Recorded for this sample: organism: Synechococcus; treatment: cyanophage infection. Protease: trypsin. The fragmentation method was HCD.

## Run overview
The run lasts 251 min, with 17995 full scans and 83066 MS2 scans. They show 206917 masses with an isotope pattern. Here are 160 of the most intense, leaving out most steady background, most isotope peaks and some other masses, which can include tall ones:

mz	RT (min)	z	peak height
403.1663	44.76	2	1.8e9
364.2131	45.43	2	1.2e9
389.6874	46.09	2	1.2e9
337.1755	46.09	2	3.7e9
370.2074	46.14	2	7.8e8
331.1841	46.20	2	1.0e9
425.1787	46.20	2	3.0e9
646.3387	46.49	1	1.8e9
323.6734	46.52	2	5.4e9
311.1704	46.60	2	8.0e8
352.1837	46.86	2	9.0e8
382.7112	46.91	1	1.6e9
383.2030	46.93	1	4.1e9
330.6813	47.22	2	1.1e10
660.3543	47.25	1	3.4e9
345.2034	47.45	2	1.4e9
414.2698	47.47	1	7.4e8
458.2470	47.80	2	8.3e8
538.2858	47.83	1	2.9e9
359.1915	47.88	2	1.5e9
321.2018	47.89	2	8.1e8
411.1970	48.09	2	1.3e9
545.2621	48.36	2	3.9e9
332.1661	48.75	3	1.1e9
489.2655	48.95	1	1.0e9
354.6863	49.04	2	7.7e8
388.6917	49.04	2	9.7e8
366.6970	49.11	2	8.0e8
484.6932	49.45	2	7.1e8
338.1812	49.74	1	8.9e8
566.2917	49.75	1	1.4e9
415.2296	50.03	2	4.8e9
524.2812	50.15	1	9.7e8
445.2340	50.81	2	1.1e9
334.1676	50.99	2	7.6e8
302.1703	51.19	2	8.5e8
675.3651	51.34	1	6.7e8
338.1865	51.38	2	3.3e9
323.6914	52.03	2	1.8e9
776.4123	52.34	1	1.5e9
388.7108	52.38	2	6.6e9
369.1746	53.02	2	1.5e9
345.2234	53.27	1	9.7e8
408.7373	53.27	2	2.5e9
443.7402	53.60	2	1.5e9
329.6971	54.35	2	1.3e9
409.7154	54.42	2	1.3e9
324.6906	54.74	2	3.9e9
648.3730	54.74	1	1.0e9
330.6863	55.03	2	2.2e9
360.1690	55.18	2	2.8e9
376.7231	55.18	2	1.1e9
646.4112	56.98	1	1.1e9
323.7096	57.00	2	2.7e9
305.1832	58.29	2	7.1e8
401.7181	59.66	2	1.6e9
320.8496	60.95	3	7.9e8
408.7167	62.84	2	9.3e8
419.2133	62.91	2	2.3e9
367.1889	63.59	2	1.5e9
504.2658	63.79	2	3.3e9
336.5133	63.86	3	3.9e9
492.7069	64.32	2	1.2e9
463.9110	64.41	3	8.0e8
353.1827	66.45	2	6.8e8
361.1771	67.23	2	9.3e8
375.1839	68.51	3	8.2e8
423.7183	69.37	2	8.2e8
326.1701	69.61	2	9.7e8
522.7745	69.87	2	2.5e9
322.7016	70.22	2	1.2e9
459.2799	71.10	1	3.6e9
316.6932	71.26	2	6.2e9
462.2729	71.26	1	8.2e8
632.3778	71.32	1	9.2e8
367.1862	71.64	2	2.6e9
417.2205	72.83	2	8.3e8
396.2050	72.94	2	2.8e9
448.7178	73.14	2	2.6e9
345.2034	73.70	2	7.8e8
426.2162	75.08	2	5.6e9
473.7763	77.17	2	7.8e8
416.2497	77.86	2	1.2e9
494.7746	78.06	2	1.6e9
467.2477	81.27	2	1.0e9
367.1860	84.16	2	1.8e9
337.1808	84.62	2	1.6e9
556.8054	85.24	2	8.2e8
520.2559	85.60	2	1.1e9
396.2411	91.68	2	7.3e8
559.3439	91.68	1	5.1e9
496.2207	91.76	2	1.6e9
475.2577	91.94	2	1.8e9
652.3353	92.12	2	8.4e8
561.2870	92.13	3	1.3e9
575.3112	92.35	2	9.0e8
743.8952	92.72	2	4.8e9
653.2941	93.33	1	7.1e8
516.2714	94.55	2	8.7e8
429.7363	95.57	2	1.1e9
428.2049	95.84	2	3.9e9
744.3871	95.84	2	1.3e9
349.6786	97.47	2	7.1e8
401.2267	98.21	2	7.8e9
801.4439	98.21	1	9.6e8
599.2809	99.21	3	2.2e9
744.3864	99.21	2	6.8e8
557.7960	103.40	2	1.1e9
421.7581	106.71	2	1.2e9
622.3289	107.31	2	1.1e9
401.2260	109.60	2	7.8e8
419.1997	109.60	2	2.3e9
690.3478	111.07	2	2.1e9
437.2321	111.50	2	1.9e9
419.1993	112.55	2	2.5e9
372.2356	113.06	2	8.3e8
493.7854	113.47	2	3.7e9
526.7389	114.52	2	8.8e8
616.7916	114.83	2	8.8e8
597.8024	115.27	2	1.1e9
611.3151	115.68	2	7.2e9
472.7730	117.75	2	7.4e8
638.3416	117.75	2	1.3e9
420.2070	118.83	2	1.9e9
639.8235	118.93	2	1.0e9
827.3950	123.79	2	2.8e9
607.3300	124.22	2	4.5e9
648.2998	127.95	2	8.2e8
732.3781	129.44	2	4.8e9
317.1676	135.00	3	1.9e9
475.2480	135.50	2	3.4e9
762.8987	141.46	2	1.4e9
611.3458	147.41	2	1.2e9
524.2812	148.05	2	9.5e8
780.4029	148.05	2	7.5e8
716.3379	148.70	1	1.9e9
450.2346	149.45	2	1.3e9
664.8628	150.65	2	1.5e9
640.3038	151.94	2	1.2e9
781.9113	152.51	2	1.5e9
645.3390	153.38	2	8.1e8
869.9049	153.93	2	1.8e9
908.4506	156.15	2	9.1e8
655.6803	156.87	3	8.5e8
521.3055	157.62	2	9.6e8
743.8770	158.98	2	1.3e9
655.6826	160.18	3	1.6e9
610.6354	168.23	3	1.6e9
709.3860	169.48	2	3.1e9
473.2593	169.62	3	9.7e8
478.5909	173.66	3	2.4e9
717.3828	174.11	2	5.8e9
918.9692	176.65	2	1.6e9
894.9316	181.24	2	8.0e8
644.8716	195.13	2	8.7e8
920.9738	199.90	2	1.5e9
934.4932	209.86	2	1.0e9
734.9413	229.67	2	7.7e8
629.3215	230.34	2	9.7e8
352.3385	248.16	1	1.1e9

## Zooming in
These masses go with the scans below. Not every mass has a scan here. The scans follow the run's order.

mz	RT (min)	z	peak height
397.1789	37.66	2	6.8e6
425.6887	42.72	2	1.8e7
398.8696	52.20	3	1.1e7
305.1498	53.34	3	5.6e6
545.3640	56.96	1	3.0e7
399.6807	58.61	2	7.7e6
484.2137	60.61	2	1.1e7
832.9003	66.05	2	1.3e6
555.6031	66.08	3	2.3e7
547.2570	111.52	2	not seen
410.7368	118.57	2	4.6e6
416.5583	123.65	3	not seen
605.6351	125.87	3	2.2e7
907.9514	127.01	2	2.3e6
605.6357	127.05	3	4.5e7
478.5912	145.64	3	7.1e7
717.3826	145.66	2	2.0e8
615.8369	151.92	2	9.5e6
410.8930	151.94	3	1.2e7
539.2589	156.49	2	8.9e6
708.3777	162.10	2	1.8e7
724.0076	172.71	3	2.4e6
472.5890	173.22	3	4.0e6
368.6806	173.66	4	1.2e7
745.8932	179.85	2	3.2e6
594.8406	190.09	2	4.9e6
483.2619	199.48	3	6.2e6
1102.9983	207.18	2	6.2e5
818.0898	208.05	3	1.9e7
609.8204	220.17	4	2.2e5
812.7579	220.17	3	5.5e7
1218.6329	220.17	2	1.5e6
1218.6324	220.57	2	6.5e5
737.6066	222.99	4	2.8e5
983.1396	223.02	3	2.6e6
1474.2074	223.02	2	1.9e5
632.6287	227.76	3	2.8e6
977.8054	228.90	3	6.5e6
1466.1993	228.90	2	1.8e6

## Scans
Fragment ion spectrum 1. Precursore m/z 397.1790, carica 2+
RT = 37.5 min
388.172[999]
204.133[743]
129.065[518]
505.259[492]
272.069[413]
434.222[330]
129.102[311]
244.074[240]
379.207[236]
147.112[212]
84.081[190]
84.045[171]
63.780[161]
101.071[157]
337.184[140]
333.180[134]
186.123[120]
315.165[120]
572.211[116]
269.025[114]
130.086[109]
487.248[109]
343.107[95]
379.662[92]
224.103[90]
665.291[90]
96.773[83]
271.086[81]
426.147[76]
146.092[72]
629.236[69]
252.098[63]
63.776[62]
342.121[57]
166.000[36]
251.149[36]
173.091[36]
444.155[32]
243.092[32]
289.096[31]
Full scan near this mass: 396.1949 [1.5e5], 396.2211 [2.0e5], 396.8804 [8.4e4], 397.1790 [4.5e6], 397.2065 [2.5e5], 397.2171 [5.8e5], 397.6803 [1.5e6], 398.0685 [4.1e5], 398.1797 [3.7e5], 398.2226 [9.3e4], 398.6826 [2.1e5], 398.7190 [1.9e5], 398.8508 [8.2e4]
Labelled peaks:
mz,ion
84.05,E-H2O immonium
84.08,K-NH3 immonium
101.07,a1
129.10,y1-H2O
130.09,y1-NH3
147.11,y1
173.09,int. AT
186.12,y2-H2O
204.13,y2
271.09,b2-H2O
272.07,b2-NH3
289.10,b2
315.17,y3-H2O
333.18,y3
342.12,b3-H2O
343.11,b3-NH3
388.17,prec-H2O²⁺
434.22,y4
444.16,b4-NH3
487.25,y5-H2O
505.26,y5
572.21,b5-H2O
629.24,b6-H2O
665.29,y6
Top hit: QC[+57.0215]ATEGK - near certain

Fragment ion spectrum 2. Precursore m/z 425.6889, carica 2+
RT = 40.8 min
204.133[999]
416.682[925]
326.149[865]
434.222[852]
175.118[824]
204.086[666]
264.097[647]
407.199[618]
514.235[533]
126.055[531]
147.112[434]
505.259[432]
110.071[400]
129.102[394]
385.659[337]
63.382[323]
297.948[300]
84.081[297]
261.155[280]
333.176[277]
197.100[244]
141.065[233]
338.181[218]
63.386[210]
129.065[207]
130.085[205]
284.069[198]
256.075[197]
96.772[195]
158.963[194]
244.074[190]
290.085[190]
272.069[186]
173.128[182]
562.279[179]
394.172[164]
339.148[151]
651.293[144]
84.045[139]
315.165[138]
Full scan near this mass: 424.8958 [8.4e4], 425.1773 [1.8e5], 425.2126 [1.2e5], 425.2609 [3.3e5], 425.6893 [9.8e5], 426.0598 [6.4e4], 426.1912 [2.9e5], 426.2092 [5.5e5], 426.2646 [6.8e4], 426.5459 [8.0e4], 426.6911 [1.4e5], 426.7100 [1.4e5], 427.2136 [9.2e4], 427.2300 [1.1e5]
Labelled peaks: nothing assigned
Top hit: unknown

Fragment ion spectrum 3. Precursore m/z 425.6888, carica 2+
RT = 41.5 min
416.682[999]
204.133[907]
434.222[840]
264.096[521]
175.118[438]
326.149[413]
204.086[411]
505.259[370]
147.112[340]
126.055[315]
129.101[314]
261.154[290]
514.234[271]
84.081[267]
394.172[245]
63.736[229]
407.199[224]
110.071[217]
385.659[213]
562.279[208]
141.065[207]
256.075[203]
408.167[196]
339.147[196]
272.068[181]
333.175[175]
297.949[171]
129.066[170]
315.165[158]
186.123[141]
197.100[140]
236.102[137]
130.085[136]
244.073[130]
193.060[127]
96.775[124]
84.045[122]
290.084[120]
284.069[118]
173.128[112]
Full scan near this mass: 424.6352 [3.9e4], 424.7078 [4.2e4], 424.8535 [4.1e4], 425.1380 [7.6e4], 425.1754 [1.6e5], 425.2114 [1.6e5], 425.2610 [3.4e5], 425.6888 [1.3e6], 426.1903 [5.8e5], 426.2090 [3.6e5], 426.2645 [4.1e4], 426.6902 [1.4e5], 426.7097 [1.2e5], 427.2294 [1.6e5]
Labelled peaks: nothing assigned
Top hit: not identified

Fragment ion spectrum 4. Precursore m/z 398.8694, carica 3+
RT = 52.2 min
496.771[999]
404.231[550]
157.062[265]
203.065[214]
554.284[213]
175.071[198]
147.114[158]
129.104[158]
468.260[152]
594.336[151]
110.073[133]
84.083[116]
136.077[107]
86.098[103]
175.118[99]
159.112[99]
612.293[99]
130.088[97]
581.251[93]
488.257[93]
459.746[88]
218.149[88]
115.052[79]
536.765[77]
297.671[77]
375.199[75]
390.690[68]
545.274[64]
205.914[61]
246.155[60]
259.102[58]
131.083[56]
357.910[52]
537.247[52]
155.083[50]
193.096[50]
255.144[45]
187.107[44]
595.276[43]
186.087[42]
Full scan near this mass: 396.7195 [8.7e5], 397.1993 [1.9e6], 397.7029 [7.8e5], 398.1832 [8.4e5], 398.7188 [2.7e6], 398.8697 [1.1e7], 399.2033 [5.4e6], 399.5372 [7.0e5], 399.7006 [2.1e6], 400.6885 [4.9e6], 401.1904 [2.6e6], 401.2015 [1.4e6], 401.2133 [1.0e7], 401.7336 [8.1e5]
Labelled peaks:
mz,ion
175.07,a2
175.12,y1
186.09,int. GQ
203.07,b2
255.14,y2-NH3
297.67,y6²⁺
404.23,y8²⁺
459.75,y9-NH3²⁺
468.26,y9²⁺
488.26,y10-NH3²⁺
496.77,y10²⁺
545.27,y11-H2O²⁺
554.28,y11²⁺
594.34,y6
Top hit: SDGQGRPPGAPR - near certain

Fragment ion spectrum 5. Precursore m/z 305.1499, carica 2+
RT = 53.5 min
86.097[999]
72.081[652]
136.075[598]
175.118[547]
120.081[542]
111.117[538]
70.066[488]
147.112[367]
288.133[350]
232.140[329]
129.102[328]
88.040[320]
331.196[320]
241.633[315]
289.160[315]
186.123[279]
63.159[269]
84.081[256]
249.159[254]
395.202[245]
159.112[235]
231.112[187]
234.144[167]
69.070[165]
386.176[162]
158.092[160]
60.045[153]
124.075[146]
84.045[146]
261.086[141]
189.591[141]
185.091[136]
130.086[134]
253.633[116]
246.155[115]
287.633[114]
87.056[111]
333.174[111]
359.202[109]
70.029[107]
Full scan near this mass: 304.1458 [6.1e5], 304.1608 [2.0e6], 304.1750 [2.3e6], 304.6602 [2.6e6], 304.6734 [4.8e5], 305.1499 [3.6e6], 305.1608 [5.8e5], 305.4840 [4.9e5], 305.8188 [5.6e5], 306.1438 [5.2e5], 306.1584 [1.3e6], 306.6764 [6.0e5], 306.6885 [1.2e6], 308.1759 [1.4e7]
Labelled peaks: nothing assigned
Top hit: unknown

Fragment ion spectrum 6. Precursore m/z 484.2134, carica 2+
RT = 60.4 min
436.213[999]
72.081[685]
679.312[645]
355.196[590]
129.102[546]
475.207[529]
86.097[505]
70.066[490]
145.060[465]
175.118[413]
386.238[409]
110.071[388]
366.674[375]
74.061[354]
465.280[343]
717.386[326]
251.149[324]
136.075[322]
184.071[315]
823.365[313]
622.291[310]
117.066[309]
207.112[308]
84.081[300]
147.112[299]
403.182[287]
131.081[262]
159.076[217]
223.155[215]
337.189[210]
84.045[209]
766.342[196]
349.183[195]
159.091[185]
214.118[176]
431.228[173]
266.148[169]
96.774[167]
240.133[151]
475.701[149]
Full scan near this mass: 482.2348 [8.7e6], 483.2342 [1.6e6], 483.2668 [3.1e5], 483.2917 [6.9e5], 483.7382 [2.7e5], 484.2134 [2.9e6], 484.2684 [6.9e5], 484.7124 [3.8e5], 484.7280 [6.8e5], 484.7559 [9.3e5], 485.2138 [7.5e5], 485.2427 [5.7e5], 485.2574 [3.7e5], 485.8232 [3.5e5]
Labelled peaks:
mz,ion
117.07,a1
145.06,b1
159.09,W immonium
175.12,y1
184.07,b2-H2O
349.18,y3
403.18,y8-H2O²⁺
436.21,y4
475.21,prec-H2O²⁺
475.70,prec-NH3²⁺
622.29,y5
679.31,y6
766.34,y7
823.37,y8
Top hit: [+57.0215]-SGSGWSSSR - very likely

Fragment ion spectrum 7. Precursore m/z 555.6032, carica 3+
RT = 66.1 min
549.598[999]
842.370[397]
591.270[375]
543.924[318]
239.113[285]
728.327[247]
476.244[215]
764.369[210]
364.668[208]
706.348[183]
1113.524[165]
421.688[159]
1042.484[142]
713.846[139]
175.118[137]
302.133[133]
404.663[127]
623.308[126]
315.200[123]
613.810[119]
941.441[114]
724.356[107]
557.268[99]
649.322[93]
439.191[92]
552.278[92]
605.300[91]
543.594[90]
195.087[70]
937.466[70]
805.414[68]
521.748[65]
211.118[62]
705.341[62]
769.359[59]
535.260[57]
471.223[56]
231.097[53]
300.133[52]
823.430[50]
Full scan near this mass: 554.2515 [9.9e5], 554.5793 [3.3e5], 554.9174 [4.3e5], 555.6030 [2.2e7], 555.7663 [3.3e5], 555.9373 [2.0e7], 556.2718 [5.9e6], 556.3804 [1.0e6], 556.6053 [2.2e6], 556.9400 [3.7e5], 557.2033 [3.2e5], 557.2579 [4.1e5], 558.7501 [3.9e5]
Labelled peaks:
mz,ion
175.12,y1
211.12,a2
231.10,int. TE
239.11,b2
302.13,int. TEA
364.67,y6²⁺
421.69,y7²⁺
439.19,b4
471.22,y8²⁺
476.24,y4
521.75,y9²⁺
549.60,prec-H2O³⁺
552.28,b5
557.27,y10²⁺
591.27,y5
605.30,b6-H2O
613.81,y11²⁺
623.31,b6
649.32,y12²⁺
705.34,y13-NH3²⁺
706.35,b7-H2O
713.85,y13²⁺
724.36,b7
728.33,y6
764.37,y14²⁺
805.41,b8-H2O
823.43,b8
842.37,y7
937.47,b9
941.44,y8
1042.48,y9
1113.52,y10
Top hit: HTEAIATVNHDTAER - near certain

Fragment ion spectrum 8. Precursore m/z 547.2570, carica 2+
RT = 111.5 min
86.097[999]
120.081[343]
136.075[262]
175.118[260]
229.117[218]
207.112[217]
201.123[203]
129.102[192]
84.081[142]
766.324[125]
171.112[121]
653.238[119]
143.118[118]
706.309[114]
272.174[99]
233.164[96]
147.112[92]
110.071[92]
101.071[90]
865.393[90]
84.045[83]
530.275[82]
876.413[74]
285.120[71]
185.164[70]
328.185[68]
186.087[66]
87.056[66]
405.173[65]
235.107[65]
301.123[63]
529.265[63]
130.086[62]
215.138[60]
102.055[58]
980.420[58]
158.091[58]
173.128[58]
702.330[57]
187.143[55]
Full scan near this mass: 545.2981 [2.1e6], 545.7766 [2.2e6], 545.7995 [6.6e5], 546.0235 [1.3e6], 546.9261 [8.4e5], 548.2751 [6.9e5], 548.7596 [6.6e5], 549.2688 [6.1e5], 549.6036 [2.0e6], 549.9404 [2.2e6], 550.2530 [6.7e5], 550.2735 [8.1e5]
Labelled peaks:
mz,ion
84.05,E-H2O immonium
84.08,K-NH3 immonium
86.10,L/I immonium
102.06,E immonium
129.10,y1-H2O
130.09,y1-NH3
147.11,y1
201.12,a2
229.12,b2
328.19,b3
653.24,y5
702.33,y6-CH4SO
766.32,y6
865.39,y7
980.42,y8
Top hit: LDVLDEM[+15.9949]DK - near certain

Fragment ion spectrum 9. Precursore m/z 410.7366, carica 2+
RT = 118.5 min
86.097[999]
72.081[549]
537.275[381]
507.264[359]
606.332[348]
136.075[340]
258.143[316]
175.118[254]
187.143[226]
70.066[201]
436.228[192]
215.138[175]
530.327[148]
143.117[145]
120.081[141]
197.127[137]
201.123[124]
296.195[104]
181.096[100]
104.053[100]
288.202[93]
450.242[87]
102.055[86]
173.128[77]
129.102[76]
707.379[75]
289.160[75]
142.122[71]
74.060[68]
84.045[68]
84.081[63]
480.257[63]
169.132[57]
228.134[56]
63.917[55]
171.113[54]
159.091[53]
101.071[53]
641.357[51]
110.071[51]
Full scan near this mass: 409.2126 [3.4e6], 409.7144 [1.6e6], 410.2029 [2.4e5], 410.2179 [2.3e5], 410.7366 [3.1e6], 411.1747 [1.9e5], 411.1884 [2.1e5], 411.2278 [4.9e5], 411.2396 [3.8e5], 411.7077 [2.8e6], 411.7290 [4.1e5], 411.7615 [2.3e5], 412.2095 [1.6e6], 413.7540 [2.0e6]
Labelled peaks:
mz,ion
72.08,V immonium
74.06,T immonium
86.10,L/I immonium
120.08,F immonium
143.12,int. VA-CO
171.11,int. VA
173.13,int. TV-CO
175.12,y1
187.14,a2
197.13,b2-H2O
201.12,int. TV
215.14,b2
289.16,y3
296.20,b3-H2O
436.23,y4
507.26,y5
606.33,y6
707.38,y7
Top hit: LTVAFGGR - near certain

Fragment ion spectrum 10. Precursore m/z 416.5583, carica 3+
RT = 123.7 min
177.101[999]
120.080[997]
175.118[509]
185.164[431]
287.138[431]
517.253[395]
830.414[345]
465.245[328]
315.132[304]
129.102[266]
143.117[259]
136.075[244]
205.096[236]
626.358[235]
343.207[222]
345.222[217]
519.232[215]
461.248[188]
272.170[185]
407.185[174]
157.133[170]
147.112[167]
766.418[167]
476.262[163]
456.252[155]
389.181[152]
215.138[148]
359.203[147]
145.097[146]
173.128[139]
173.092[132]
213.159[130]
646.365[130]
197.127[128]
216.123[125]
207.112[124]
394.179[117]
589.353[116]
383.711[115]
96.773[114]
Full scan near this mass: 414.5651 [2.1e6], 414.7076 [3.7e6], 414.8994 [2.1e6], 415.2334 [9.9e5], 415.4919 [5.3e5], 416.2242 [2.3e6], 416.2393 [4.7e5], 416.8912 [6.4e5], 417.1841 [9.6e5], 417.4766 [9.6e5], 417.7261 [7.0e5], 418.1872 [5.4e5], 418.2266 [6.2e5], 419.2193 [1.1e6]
Labelled peaks:
mz,ion
120.08,F immonium
129.10,y1-H2O
147.11,y1
177.10,a2
205.10,b2
389.18,int. M[+15.9949]GLA
456.25,y4
465.25,y9²⁺
626.36,y6
766.42,y8-CH4SO
830.41,y8
Top hit: GFIVGM[+15.9949]GLATHK isolated at M+1 - near certain

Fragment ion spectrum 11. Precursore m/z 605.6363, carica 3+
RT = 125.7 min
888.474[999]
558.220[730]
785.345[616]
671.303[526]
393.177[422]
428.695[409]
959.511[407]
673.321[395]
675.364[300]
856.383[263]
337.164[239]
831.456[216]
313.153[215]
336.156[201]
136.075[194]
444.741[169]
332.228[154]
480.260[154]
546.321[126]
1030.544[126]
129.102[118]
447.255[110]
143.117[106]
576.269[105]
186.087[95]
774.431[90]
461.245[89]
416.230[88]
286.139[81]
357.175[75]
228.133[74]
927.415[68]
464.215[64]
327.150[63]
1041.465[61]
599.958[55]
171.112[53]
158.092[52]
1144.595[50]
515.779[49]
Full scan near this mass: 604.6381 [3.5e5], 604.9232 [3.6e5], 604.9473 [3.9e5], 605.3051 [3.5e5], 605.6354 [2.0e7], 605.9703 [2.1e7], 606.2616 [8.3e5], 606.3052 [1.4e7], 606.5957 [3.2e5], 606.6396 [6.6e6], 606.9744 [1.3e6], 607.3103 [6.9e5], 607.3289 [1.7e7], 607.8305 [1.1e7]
Labelled peaks:
mz,ion
129.10,y1-H2O
158.09,int. NA-CO
186.09,int. NA
228.13,int. IN
286.14,int. GVE
332.23,y3
416.23,y8²⁺
444.74,y9²⁺
447.26,y4
480.26,y10²⁺
515.78,y11²⁺
546.32,y5
558.22,b5
599.96,prec-NH3³⁺
671.30,b6
675.36,y6
774.43,y7
785.35,b7
831.46,y8
856.38,b8
888.47,y9
927.42,b9
959.51,y10
1030.54,y11
1041.47,b11
1144.60,y12
Top hit: M[+15.9949]AIDE[-18.0106]INAAGGVEVDGKK - toss-up; else M[+15.9949]AID[-18.0106]EINAAGGVEVDGKK - toss-up
These differ only in where the modification sits.

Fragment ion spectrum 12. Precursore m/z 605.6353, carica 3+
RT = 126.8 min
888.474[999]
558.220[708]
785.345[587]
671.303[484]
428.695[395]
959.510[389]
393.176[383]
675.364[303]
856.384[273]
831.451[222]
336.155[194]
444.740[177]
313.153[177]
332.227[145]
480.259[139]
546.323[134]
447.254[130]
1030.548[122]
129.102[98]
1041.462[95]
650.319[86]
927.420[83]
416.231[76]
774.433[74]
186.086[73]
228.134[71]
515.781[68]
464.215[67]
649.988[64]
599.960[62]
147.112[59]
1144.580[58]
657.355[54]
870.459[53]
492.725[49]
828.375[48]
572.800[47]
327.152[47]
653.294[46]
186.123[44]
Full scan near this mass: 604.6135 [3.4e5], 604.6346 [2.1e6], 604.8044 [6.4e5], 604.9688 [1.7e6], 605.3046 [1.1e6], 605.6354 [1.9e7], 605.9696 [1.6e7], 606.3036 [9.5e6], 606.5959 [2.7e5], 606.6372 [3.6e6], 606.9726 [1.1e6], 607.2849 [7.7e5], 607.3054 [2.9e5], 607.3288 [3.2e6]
Labelled peaks:
mz,ion
129.10,y1-H2O
147.11,y1
186.09,int. NA
186.12,int. GK
228.13,int. IN
332.23,y3
416.23,y8²⁺
444.74,y9²⁺
447.25,y4
480.26,y10²⁺
515.78,y11²⁺
546.32,y5
558.22,b5
572.80,y12²⁺
599.96,prec-NH3³⁺
653.29,b6-H2O
657.36,y6-H2O
671.30,b6
675.36,y6
774.43,y7
785.35,b7
831.45,y8
856.38,b8
870.46,y9-H2O
888.47,y9
927.42,b9
959.51,y10
1030.55,y11
1041.46,b11
1144.58,y12
Top hit: M[+15.9949]AIDE[-18.0106]INAAGGVEVDGKK - toss-up; else M[+15.9949]AID[-18.0106]EINAAGGVEVDGKK - toss-up
These differ only in where the modification sits.

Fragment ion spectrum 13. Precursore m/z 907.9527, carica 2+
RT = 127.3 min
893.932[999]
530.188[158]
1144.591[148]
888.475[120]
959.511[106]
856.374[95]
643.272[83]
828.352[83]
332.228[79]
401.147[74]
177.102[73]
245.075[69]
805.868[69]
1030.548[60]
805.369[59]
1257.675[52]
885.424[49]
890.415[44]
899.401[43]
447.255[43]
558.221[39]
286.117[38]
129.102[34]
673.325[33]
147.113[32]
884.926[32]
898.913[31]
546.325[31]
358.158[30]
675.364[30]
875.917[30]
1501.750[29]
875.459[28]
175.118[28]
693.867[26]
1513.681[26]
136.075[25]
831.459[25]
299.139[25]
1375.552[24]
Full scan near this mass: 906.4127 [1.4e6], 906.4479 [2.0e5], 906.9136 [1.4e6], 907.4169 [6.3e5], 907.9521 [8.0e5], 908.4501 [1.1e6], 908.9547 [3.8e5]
Labelled peaks:
mz,ion
129.10,y1-H2O
147.11,y1
332.23,y3
447.26,y4
546.33,y5
558.22,b5
675.36,y6
693.87,y14²⁺
831.46,y8
888.48,y9
959.51,y10
1030.55,y11
1144.59,y12
1257.68,y13
Top hit: M[+15.9949]AID[-18.0106]EINAAGGVEVDGKK - toss-up; else M[+15.9949]AIDE[-18.0106]INAAGGVEVDGKK - long shot
These differ only in where the modification sits.

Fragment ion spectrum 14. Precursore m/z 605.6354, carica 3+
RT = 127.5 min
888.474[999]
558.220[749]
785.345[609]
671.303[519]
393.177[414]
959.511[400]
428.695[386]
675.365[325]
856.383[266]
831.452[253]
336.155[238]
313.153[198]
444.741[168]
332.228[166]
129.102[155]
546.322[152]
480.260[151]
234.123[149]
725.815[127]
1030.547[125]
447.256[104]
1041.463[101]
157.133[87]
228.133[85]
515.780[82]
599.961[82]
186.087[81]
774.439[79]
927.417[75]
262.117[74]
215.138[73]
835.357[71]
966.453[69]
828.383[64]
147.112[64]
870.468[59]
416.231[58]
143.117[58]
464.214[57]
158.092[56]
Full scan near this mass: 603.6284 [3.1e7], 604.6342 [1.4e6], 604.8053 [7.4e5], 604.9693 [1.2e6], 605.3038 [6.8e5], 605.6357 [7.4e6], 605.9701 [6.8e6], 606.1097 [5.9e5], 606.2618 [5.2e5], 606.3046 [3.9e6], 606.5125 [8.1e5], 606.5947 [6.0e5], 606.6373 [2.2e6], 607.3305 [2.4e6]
Labelled peaks:
mz,ion
129.10,y1-H2O
147.11,y1
158.09,int. NA-CO
186.09,int. NA
228.13,int. IN
332.23,y3
416.23,y8²⁺
444.74,y9²⁺
447.26,y4
480.26,y10²⁺
515.78,y11²⁺
546.32,y5
558.22,b5
599.96,prec-NH3³⁺
671.30,b6
675.37,y6
774.44,y7
785.35,b7
828.38,a8
831.45,y8
856.38,b8
870.47,y9-H2O
888.47,y9
927.42,b9
959.51,y10
1030.55,y11
1041.46,b11
Top hit: M[+15.9949]AIDE[-18.0106]INAAGGVEVDGKK - toss-up; else M[+15.9949]AID[-18.0106]EINAAGGVEVDGKK - toss-up
These differ only in where the modification sits.

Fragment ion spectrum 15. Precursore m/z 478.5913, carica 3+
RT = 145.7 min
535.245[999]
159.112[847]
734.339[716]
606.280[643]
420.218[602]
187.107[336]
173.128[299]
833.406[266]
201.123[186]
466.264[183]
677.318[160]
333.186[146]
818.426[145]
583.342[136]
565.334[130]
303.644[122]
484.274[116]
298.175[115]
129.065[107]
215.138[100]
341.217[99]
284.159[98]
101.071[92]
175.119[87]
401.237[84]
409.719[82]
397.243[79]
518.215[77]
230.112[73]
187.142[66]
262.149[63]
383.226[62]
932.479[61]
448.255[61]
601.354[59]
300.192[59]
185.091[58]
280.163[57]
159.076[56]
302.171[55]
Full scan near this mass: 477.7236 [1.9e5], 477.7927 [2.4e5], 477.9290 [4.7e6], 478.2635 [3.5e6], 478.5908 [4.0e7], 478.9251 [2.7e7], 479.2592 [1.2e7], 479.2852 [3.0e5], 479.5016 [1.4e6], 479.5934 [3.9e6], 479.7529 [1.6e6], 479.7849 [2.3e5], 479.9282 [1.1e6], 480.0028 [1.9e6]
Labelled peaks:
mz,ion
101.07,int. GA-CO
129.07,int. GA
159.08,int. SA
159.11,a2
173.13,int. TV-CO
175.12,y1
187.11,b2
187.14,int. IT-CO
201.12,int. TV
215.14,int. IT
262.15,y2
284.16,int. TTV-H2O
300.19,b3
302.17,int. TTV
303.64,y6²⁺
333.19,y3
383.23,b4-H2O
401.24,b4
420.22,y4
484.27,b5-H2O
518.22,y5-NH3
535.25,y5
583.34,b6-H2O
601.35,b6
606.28,y6
677.32,y7
734.34,y8
833.41,y9
932.48,y10
Top hit: SVITTVVGAADSASR - near certain

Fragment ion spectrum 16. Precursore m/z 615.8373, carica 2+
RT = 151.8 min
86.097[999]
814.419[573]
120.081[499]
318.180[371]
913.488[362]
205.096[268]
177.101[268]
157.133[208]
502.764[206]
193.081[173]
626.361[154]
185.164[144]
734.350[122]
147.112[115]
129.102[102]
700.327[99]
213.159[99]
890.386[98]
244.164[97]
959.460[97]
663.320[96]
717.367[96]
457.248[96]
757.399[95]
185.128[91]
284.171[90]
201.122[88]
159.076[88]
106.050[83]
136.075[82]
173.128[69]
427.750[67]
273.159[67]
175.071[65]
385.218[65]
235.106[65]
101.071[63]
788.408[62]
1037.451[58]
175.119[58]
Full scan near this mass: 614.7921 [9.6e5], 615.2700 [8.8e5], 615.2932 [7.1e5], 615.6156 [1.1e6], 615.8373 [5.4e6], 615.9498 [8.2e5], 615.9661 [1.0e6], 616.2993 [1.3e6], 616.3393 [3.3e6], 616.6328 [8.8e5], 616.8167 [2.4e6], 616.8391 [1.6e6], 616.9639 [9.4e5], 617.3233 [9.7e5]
Labelled peaks:
mz,ion
86.10,L/I immonium
120.08,F immonium
129.10,y1-H2O
147.11,y1
157.13,int. LA-CO
177.10,a2
185.13,int. LA
185.16,int. IV-CO
205.10,b2
213.16,int. IV
284.17,y2
318.18,b3
385.22,y3
457.25,y9²⁺
626.36,y6
757.40,y7
814.42,y8
913.49,y9
Top hit: GFIVGMGLATHK - near certain

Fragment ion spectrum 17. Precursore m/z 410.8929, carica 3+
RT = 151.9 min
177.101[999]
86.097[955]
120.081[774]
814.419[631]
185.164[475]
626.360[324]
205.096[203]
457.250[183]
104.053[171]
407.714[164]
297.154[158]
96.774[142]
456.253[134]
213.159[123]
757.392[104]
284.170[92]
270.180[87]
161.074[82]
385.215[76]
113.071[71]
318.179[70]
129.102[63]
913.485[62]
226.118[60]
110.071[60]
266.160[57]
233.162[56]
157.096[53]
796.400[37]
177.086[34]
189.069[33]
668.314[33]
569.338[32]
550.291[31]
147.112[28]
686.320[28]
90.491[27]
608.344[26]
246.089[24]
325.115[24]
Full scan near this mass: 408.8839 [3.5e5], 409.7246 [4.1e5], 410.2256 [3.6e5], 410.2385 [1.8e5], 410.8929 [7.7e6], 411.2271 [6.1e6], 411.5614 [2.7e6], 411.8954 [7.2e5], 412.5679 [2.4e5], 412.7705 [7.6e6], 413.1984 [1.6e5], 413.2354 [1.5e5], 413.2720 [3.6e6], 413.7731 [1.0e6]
Same neutral mass as scan 16, at another charge and at about the same time. The peaks in common include scan 16's y1, y2, y3, y6, y7, y8, y9 and y9²⁺.
Labelled peaks:
mz,ion
86.10,L/I immonium
104.05,M immonium
110.07,H immonium
120.08,F immonium
129.10,y1-H2O
147.11,y1
157.10,int. VG
161.07,int. GM-CO
177.10,a2
185.16,int. IV-CO
189.07,int. GM
205.10,b2
213.16,int. IV
246.09,int. GMG
266.16,y2-H2O
270.18,int. IVG
284.17,y2
318.18,b3
385.22,y3
407.71,y8²⁺
456.25,y4
457.25,y9²⁺
569.34,y5
608.34,y6-H2O
626.36,y6
757.39,y7
796.40,y8-H2O
814.42,y8
913.49,y9
Top hit: GFIVGMGLATHK - near certain

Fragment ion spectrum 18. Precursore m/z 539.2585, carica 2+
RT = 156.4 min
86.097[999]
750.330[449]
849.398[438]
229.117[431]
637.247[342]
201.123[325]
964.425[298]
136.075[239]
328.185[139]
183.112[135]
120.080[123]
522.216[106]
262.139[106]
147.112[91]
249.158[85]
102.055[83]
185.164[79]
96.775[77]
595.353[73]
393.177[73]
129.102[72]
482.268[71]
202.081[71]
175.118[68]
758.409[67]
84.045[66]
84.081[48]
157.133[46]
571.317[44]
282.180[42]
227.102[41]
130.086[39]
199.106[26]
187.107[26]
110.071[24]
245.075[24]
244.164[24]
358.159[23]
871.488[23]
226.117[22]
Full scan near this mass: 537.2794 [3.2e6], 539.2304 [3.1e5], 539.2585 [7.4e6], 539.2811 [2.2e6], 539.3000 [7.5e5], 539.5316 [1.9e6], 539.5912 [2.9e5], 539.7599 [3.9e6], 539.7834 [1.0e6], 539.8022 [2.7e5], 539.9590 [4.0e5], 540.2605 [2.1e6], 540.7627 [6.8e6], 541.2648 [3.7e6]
Relative to scan 8, this peptide measures about 16.00 Da lighter. The peaks in common include scan 8's b2, b3 and y1. Shifted by that mass: that scan's y5 to 637.25, y6 to 750.33, y7 to 849.40, y8 to 964.43.
Labelled peaks:
mz,ion
84.05,E-H2O immonium
84.08,K-NH3 immonium
86.10,L/I immonium
102.06,E immonium
129.10,y1-H2O
130.09,y1-NH3
147.11,y1
201.12,a2
229.12,b2
245.08,int. DE
262.14,y2
328.19,b3
358.16,int. LDE
393.18,y3
522.22,y4
637.25,y5
750.33,y6
849.40,y7
964.43,y8
Top hit: LDVLDEMDK - near certain

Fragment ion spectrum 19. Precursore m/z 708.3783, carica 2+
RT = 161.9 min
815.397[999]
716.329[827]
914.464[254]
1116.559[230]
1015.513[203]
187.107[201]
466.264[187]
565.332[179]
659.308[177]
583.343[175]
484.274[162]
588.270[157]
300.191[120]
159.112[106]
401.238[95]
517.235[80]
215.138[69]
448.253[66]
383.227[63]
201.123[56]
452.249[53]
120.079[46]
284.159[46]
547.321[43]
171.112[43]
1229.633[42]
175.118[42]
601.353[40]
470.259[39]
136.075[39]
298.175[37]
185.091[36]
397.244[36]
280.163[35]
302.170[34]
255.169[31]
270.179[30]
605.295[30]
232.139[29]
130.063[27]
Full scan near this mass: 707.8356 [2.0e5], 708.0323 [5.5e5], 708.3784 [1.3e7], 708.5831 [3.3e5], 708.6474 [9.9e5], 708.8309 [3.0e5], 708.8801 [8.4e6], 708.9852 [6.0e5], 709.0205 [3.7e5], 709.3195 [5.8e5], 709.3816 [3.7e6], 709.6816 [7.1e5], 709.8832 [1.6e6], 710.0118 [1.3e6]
Labelled peaks:
mz,ion
159.11,a2
175.12,y1
187.11,b2
201.12,int. TV
215.14,int. IT
284.16,int. TTV-H2O
300.19,b3
302.17,int. TTV
383.23,b4-H2O
401.24,b4
484.27,b5-H2O
517.24,y5
583.34,b6-H2O
588.27,y6
601.35,b6
659.31,y7
716.33,y8
815.40,y9
914.46,y10
1015.51,y11
1116.56,y12
1229.63,y13
Top hit: SVITTVVGAAD[-18.0106]SASR - toss-up; else SVITTVVGAADS[-18.0106]ASR - long shot; else SVITTVVGAADSAS[-18.0106]R - long shot
These differ only in where the modification sits.

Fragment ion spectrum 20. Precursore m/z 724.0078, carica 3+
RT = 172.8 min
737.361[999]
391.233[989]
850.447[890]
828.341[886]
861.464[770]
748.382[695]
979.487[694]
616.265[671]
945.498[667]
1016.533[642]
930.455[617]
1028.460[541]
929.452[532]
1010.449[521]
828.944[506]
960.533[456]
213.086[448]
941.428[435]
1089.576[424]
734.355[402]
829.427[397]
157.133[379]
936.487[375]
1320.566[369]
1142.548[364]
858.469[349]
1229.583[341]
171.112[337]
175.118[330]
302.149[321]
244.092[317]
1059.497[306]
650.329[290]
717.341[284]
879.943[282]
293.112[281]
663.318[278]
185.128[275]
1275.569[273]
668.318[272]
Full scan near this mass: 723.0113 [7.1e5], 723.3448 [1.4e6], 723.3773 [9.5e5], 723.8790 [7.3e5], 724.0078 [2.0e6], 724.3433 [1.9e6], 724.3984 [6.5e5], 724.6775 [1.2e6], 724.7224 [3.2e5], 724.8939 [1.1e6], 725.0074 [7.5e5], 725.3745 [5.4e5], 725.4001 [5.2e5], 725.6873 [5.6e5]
Labelled peaks:
mz,ion
213.09,int. PD
244.09,int. EN
293.11,int. YE
391.23,y3
616.27,b5
650.33,y5
663.32,y11-NH3²⁺
737.36,y6
828.34,b7
850.45,y7
941.43,b8
979.49,y8
1010.45,b9-H2O
1028.46,b9
1142.55,y9
1229.58,y10
1320.57,b11
Top hit: ERSENPDLSYEISMQPFK - near certain

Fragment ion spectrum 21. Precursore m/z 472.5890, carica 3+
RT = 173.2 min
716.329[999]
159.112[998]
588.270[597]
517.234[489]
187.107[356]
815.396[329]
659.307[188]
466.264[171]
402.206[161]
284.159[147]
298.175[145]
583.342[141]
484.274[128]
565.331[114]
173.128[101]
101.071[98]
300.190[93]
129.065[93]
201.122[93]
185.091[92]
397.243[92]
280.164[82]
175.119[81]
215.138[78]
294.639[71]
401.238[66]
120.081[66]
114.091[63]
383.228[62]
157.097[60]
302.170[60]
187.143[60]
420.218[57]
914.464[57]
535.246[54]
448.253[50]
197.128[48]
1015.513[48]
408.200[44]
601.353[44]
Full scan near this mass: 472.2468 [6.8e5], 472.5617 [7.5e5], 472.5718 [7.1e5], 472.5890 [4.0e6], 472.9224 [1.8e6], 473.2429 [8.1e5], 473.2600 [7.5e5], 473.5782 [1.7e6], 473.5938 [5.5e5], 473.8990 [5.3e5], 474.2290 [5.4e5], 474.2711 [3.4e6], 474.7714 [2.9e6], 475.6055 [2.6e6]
Labelled peaks: nothing assigned
Top hit: no peptide assigned

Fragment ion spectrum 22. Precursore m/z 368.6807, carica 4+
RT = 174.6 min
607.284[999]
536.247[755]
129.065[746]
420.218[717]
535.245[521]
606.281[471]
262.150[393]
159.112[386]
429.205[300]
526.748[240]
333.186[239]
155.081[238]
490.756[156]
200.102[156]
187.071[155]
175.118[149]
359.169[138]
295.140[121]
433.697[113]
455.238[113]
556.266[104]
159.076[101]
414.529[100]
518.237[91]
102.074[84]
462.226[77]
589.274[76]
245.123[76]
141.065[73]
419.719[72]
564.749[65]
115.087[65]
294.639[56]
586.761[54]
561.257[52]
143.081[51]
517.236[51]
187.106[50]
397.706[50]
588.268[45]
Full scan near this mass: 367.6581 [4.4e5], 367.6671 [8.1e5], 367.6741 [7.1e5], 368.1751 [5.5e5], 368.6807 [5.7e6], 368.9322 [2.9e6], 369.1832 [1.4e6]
Labelled peaks: nothing assigned
Top hit: no reliable match

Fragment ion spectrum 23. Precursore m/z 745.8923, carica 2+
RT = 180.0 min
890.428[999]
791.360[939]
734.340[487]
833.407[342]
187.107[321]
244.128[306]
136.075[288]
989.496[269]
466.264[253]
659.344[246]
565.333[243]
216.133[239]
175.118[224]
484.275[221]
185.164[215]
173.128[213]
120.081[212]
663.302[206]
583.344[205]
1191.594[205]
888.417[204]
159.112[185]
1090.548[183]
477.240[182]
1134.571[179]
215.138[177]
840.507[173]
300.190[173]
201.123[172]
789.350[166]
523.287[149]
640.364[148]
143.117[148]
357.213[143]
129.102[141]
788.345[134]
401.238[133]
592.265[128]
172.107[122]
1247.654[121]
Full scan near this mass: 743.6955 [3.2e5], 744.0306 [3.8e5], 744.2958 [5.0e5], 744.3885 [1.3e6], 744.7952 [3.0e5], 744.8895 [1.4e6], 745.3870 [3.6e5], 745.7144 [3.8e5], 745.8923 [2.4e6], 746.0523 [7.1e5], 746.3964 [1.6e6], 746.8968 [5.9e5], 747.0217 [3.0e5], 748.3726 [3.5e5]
Labelled peaks: nothing assigned
Top hit: not identified

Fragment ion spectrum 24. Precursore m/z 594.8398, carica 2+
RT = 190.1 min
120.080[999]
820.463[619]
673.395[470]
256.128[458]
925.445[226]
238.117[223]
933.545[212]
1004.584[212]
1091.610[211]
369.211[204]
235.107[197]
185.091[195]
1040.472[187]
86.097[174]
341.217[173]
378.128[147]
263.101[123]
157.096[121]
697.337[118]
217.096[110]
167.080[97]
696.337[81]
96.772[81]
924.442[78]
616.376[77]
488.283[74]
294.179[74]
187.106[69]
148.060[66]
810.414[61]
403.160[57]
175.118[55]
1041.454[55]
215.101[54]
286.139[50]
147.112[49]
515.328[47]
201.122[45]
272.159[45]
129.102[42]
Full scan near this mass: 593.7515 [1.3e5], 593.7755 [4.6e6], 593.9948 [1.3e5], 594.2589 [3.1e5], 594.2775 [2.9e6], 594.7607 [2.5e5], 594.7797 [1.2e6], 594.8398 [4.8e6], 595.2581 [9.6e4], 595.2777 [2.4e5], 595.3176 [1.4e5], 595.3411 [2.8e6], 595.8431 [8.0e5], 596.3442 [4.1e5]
Labelled peaks:
mz,ion
86.10,L/I immonium
120.08,F immonium
157.10,a2
167.08,b2-H2O
175.12,y1
185.09,b2
238.12,b3-H2O
256.13,b3
272.16,int. SAL
341.22,a4
369.21,b4
515.33,y4
616.38,y5
673.40,y6
820.46,y7
933.55,y8
1004.58,y9
1091.61,y10
Top hit: PSALFGTLLNR - near certain

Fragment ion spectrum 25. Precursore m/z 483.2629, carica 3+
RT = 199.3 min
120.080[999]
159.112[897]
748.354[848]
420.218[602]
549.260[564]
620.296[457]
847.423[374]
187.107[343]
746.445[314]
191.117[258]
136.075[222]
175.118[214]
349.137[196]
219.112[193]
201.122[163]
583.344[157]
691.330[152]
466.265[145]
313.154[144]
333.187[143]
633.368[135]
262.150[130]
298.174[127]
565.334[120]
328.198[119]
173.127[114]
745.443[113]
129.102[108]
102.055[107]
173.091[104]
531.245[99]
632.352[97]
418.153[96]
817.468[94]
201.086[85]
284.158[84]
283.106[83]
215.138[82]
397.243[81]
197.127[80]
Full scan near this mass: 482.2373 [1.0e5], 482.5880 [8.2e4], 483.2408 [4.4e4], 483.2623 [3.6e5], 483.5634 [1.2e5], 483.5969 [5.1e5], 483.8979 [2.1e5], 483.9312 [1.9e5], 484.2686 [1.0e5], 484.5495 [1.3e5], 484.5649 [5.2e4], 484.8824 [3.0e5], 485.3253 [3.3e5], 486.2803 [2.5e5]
Labelled peaks: nothing assigned
Top hit: none found

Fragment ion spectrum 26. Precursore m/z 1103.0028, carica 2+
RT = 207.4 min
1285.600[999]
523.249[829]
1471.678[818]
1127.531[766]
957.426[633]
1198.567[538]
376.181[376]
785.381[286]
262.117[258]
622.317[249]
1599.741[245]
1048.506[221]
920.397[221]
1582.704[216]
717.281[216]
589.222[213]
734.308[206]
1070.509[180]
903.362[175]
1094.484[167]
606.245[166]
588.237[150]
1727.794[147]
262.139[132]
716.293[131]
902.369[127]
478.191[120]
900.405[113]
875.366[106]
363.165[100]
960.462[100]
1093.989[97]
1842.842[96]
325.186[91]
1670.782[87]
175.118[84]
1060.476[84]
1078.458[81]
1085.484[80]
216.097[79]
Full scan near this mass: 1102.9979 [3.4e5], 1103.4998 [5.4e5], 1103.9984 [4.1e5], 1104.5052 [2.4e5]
Labelled peaks: nothing assigned
Top hit: unknown

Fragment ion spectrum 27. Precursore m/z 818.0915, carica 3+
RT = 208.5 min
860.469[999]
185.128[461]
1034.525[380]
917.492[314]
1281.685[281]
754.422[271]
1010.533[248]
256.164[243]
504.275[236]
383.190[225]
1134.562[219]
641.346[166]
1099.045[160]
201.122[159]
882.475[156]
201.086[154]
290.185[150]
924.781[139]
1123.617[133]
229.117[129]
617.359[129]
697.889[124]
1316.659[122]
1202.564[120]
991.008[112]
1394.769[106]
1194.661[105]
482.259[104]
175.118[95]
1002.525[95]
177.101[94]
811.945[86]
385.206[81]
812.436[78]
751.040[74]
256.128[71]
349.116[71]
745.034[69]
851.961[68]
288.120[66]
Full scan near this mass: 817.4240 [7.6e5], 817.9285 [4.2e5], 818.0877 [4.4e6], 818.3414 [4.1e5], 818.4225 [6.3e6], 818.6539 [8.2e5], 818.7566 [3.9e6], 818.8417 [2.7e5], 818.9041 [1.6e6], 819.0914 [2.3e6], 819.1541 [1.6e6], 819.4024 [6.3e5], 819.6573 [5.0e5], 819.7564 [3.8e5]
Labelled peaks:
mz,ion
175.12,y1
185.13,b2
201.09,int. AE
201.12,int. LS
229.12,int. DL
256.16,b3
288.12,int. AES
349.12,int. SM[+15.9949]N
385.21,b4
504.28,y4
617.36,y5
641.35,y11²⁺
697.89,y12²⁺
754.42,y6
811.95,y14²⁺
851.96,y15-NH3²⁺
860.47,y15²⁺
882.48,y7
917.49,y16²⁺
991.01,y17²⁺
1002.53,y18-CH4SO²⁺
1010.53,y8
1034.53,y18²⁺
1099.05,y19²⁺
1123.62,y9
1134.56,y20²⁺
1194.66,y10
1281.69,y11
1394.77,y12
Top hit: ALAESM[+15.9949]NPDLLSAIQQHISIER - very likely

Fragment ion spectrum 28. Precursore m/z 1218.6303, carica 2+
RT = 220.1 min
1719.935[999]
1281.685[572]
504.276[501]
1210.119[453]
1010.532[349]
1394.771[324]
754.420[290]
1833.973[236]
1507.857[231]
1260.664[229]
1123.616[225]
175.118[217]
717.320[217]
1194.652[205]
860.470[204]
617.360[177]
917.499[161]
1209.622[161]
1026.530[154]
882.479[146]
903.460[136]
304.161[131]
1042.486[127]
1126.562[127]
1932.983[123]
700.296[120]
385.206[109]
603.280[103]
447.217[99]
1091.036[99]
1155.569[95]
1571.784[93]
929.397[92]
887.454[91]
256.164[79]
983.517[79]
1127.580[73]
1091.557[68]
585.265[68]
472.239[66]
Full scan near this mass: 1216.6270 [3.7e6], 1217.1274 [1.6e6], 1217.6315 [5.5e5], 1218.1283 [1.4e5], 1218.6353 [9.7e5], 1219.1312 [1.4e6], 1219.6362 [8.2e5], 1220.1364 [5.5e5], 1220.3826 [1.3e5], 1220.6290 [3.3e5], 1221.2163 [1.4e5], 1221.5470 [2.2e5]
Relative to scan 27, this peptide measures about 16.01 Da lighter. The peaks in common include scan 27's y7, y8, y9, y10, y11, y12, y15²⁺ and y16²⁺. Shifted by that mass, divided by the ion's charge: scan 27's y18²⁺ to 1026.53, y19²⁺ to 1091.04, y20²⁺ to 1126.56.
Labelled peaks:
mz,ion
175.12,y1
256.16,b3
304.16,y2
385.21,b4
472.24,b5
504.28,y4
585.27,b6-H2O
603.28,b6
617.36,y5
700.30,b7-NH3
717.32,b7
754.42,y6
860.47,y15²⁺
882.48,y7
917.50,y16²⁺
929.40,b9
1010.53,y8
1026.53,y18²⁺
1042.49,b10
1091.04,y19²⁺
1123.62,y9
1126.56,y20²⁺
1127.58,a11
1155.57,b11
1194.65,y10
1209.62,prec-H2O²⁺
1210.12,prec-NH3²⁺
1281.69,y11
1394.77,y12
1507.86,y13
1719.94,y15
1833.97,y16
1932.98,b18
Top hit: ALAESMNPDLLSAIQQHISIER - near certain

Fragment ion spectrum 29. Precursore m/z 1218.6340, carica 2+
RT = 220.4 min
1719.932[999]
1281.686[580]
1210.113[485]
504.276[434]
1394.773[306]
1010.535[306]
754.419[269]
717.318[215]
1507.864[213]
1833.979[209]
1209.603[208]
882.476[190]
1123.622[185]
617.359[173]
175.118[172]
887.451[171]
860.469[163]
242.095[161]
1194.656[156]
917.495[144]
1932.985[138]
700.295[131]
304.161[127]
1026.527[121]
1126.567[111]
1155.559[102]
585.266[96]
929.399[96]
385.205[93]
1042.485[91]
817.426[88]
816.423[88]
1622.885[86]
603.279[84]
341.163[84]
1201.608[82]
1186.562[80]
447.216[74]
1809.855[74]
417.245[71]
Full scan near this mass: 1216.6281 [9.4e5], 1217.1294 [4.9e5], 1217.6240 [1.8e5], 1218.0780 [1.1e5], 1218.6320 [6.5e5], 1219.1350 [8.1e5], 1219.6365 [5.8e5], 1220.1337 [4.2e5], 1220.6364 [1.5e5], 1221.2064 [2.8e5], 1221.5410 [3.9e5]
The same precursor as scan 28 and at about the same time. Shared peaks include that scan's y12, y13, y15, y15²⁺, y16, y16²⁺, y18²⁺ and y20²⁺.
Labelled peaks:
mz,ion
175.12,y1
304.16,y2
385.21,b4
417.25,y3
504.28,y4
585.27,b6-H2O
603.28,b6
617.36,y5
700.30,b7-NH3
717.32,b7
754.42,y6
860.47,y15²⁺
882.48,y7
917.50,y16²⁺
929.40,b9
1010.54,y8
1026.53,y18²⁺
1042.49,b10
1123.62,y9
1126.57,y20²⁺
1155.56,b11
1194.66,y10
1210.11,prec-NH3²⁺
1281.69,y11
1394.77,y12
1507.86,y13
1622.89,y14
1719.93,y15
1833.98,y16
1932.99,b18
Top hit: ALAESMNPDLLSAIQQHISIER - near certain

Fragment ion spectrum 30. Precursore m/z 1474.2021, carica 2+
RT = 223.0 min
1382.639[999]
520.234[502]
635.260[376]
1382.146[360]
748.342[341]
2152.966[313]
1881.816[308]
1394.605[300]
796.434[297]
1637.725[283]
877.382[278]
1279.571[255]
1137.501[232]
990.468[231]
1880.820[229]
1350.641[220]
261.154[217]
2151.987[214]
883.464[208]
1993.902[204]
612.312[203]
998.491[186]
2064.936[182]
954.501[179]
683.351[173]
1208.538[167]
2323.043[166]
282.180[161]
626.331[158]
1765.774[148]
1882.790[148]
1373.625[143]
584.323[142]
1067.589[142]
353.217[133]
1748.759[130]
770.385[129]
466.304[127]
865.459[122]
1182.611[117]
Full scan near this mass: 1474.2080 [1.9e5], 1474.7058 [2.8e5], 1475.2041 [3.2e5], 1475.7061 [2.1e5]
Labelled peaks:
mz,ion
261.15,y2
282.18,b3
353.22,b4
466.30,b5
520.23,y5
612.31,int. PALC[+57.0215]GL
626.33,b6
635.26,y6
683.35,b7
748.34,y7
796.43,b8
865.46,b9-H2O
877.38,y8
883.46,b9
954.50,b10
990.47,y9
1067.59,b11
1137.50,y10
1182.61,b12
1208.54,y11
1279.57,y12
1373.63,y27-NH3²⁺
1382.15,y27²⁺
1382.64,y27²⁺ M+1
1394.61,y13
1637.73,y16
1748.76,y17-NH3
1765.77,y17
1880.82,y18
1881.82,y18 M+1
1993.90,y19
2064.94,y20
Top hit: IAPALC[+57.0215]GLSALDQGSVDAAM[+15.9949]LELDGSDNK - near certain

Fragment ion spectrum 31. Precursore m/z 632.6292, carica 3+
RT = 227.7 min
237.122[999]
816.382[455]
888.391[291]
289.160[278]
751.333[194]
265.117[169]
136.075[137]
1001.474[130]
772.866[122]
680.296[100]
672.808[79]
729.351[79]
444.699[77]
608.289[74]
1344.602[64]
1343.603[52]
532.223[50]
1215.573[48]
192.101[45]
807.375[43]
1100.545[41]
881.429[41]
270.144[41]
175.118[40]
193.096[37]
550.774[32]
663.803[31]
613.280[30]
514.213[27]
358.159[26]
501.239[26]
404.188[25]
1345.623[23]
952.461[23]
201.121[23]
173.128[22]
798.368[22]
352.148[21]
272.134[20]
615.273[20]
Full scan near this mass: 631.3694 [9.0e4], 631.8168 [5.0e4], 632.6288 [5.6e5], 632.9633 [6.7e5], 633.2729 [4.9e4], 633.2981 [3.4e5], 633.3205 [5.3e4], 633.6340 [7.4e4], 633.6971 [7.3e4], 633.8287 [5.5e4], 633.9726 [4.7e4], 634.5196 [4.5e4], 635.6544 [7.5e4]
Labelled peaks:
mz,ion
136.08,Y immonium
173.13,int. SL-CO
175.12,y1
201.12,int. SL
237.12,a2
265.12,b2
272.13,y2-NH3
289.16,y2
352.15,b3
358.16,int. LED
404.19,y3
444.70,y7²⁺
501.24,y8²⁺
550.77,y9²⁺
608.29,y10²⁺
663.80,y11-H2O²⁺
672.81,y11²⁺
680.30,y5
729.35,y12²⁺
751.33,y6
772.87,y13²⁺
807.38,y14-H2O²⁺
816.38,y14²⁺
888.39,y7
1001.47,y8
1100.55,y9
1215.57,y10
1344.60,y11
Top hit: TYSSLEDVIHAFEDNR - near certain

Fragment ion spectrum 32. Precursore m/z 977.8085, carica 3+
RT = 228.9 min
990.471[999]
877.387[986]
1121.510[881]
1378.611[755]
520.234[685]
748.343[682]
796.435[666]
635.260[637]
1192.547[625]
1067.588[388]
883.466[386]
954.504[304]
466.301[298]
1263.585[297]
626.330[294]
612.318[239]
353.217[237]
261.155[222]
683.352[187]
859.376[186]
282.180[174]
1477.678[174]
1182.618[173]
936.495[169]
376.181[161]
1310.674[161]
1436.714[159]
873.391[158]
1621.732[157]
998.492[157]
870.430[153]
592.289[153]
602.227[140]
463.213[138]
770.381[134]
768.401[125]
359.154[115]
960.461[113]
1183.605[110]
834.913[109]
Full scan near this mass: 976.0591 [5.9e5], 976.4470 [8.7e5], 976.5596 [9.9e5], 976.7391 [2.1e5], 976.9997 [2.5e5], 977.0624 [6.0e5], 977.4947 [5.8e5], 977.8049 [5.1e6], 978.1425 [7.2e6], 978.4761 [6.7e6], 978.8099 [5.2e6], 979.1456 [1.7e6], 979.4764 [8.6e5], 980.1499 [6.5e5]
Relative to scan 30, this peptide measures about 15.99 Da lighter. Shared peaks include that scan's b11, b12, y2, y5, y6, y7, y8 and y9. Moved by the same mass: that scan's y10 to 1121.51, y11 to 1192.55, y12 to 1263.59, y13 to 1378.61, y16 to 1621.73.
Labelled peaks:
mz,ion
261.16,y2
282.18,b3
353.22,b4
359.15,y3-NH3
376.18,y3
463.21,y4
466.30,b5
520.23,y5
612.32,int. PALC[+57.0215]GL
626.33,b6
635.26,y6
683.35,b7
748.34,y7
796.44,b8
859.38,y8-H2O
877.39,y8
883.47,b9
936.50,b10-H2O
954.50,b10
990.47,y9
1067.59,b11
1121.51,y10
1182.62,b12
1192.55,y11
1263.59,y12
1310.67,b13
1378.61,y13
1436.71,b15-H2O
1477.68,y14
1621.73,y16
Top hit: IAPALC[+57.0215]GLSALDQGSVDAAMLELDGSDNK - near certain

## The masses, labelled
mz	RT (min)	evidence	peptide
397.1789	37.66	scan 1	QC[+57.0215]ATEGK
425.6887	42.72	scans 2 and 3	unassigned
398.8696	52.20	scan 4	SDGQGRPPGAPR
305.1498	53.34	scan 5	unassigned
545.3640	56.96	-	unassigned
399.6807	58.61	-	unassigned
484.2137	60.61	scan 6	[+57.0215]-SGSGWSSSR
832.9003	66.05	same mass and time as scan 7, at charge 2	HTEAIATVNHDTAER
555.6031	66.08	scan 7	HTEAIATVNHDTAER
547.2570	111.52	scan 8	LDVLDEM[+15.9949]DK
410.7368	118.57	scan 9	LTVAFGGR
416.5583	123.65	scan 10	GFIVGM[+15.9949]GLATHK isolated at M+1
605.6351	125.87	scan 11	M[+15.9949]AIDE[-18.0106]INAAGGVEVDGKK (site uncertain)
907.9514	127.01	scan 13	M[+15.9949]AID[-18.0106]EINAAGGVEVDGKK (uncertain)
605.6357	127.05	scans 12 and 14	M[+15.9949]AIDE[-18.0106]INAAGGVEVDGKK (site uncertain)
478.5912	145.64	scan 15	SVITTVVGAADSASR
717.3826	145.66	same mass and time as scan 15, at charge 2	SVITTVVGAADSASR
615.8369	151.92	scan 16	GFIVGMGLATHK
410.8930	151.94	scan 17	GFIVGMGLATHK
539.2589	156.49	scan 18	LDVLDEMDK
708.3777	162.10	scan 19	SVITTVVGAAD[-18.0106]SASR (site uncertain)
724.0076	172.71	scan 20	ERSENPDLSYEISMQPFK
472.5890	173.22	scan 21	unassigned
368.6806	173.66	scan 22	unassigned
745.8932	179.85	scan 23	unassigned
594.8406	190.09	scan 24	PSALFGTLLNR
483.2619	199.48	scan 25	unassigned
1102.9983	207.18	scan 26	unassigned
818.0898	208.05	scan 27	ALAESM[+15.9949]NPDLLSAIQQHISIER
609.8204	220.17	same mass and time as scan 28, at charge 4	ALAESMNPDLLSAIQQHISIER
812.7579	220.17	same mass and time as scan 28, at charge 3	ALAESMNPDLLSAIQQHISIER
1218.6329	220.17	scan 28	ALAESMNPDLLSAIQQHISIER
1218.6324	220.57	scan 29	ALAESMNPDLLSAIQQHISIER
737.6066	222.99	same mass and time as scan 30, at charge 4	IAPALC[+57.0215]GLSALDQGSVDAAM[+15.9949]LELDGSDNK
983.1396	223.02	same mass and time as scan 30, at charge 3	IAPALC[+57.0215]GLSALDQGSVDAAM[+15.9949]LELDGSDNK
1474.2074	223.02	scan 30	IAPALC[+57.0215]GLSALDQGSVDAAM[+15.9949]LELDGSDNK
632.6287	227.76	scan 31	TYSSLEDVIHAFEDNR
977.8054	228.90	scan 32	IAPALC[+57.0215]GLSALDQGSVDAAMLELDGSDNK
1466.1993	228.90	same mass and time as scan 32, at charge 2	IAPALC[+57.0215]GLSALDQGSVDAAMLELDGSDNK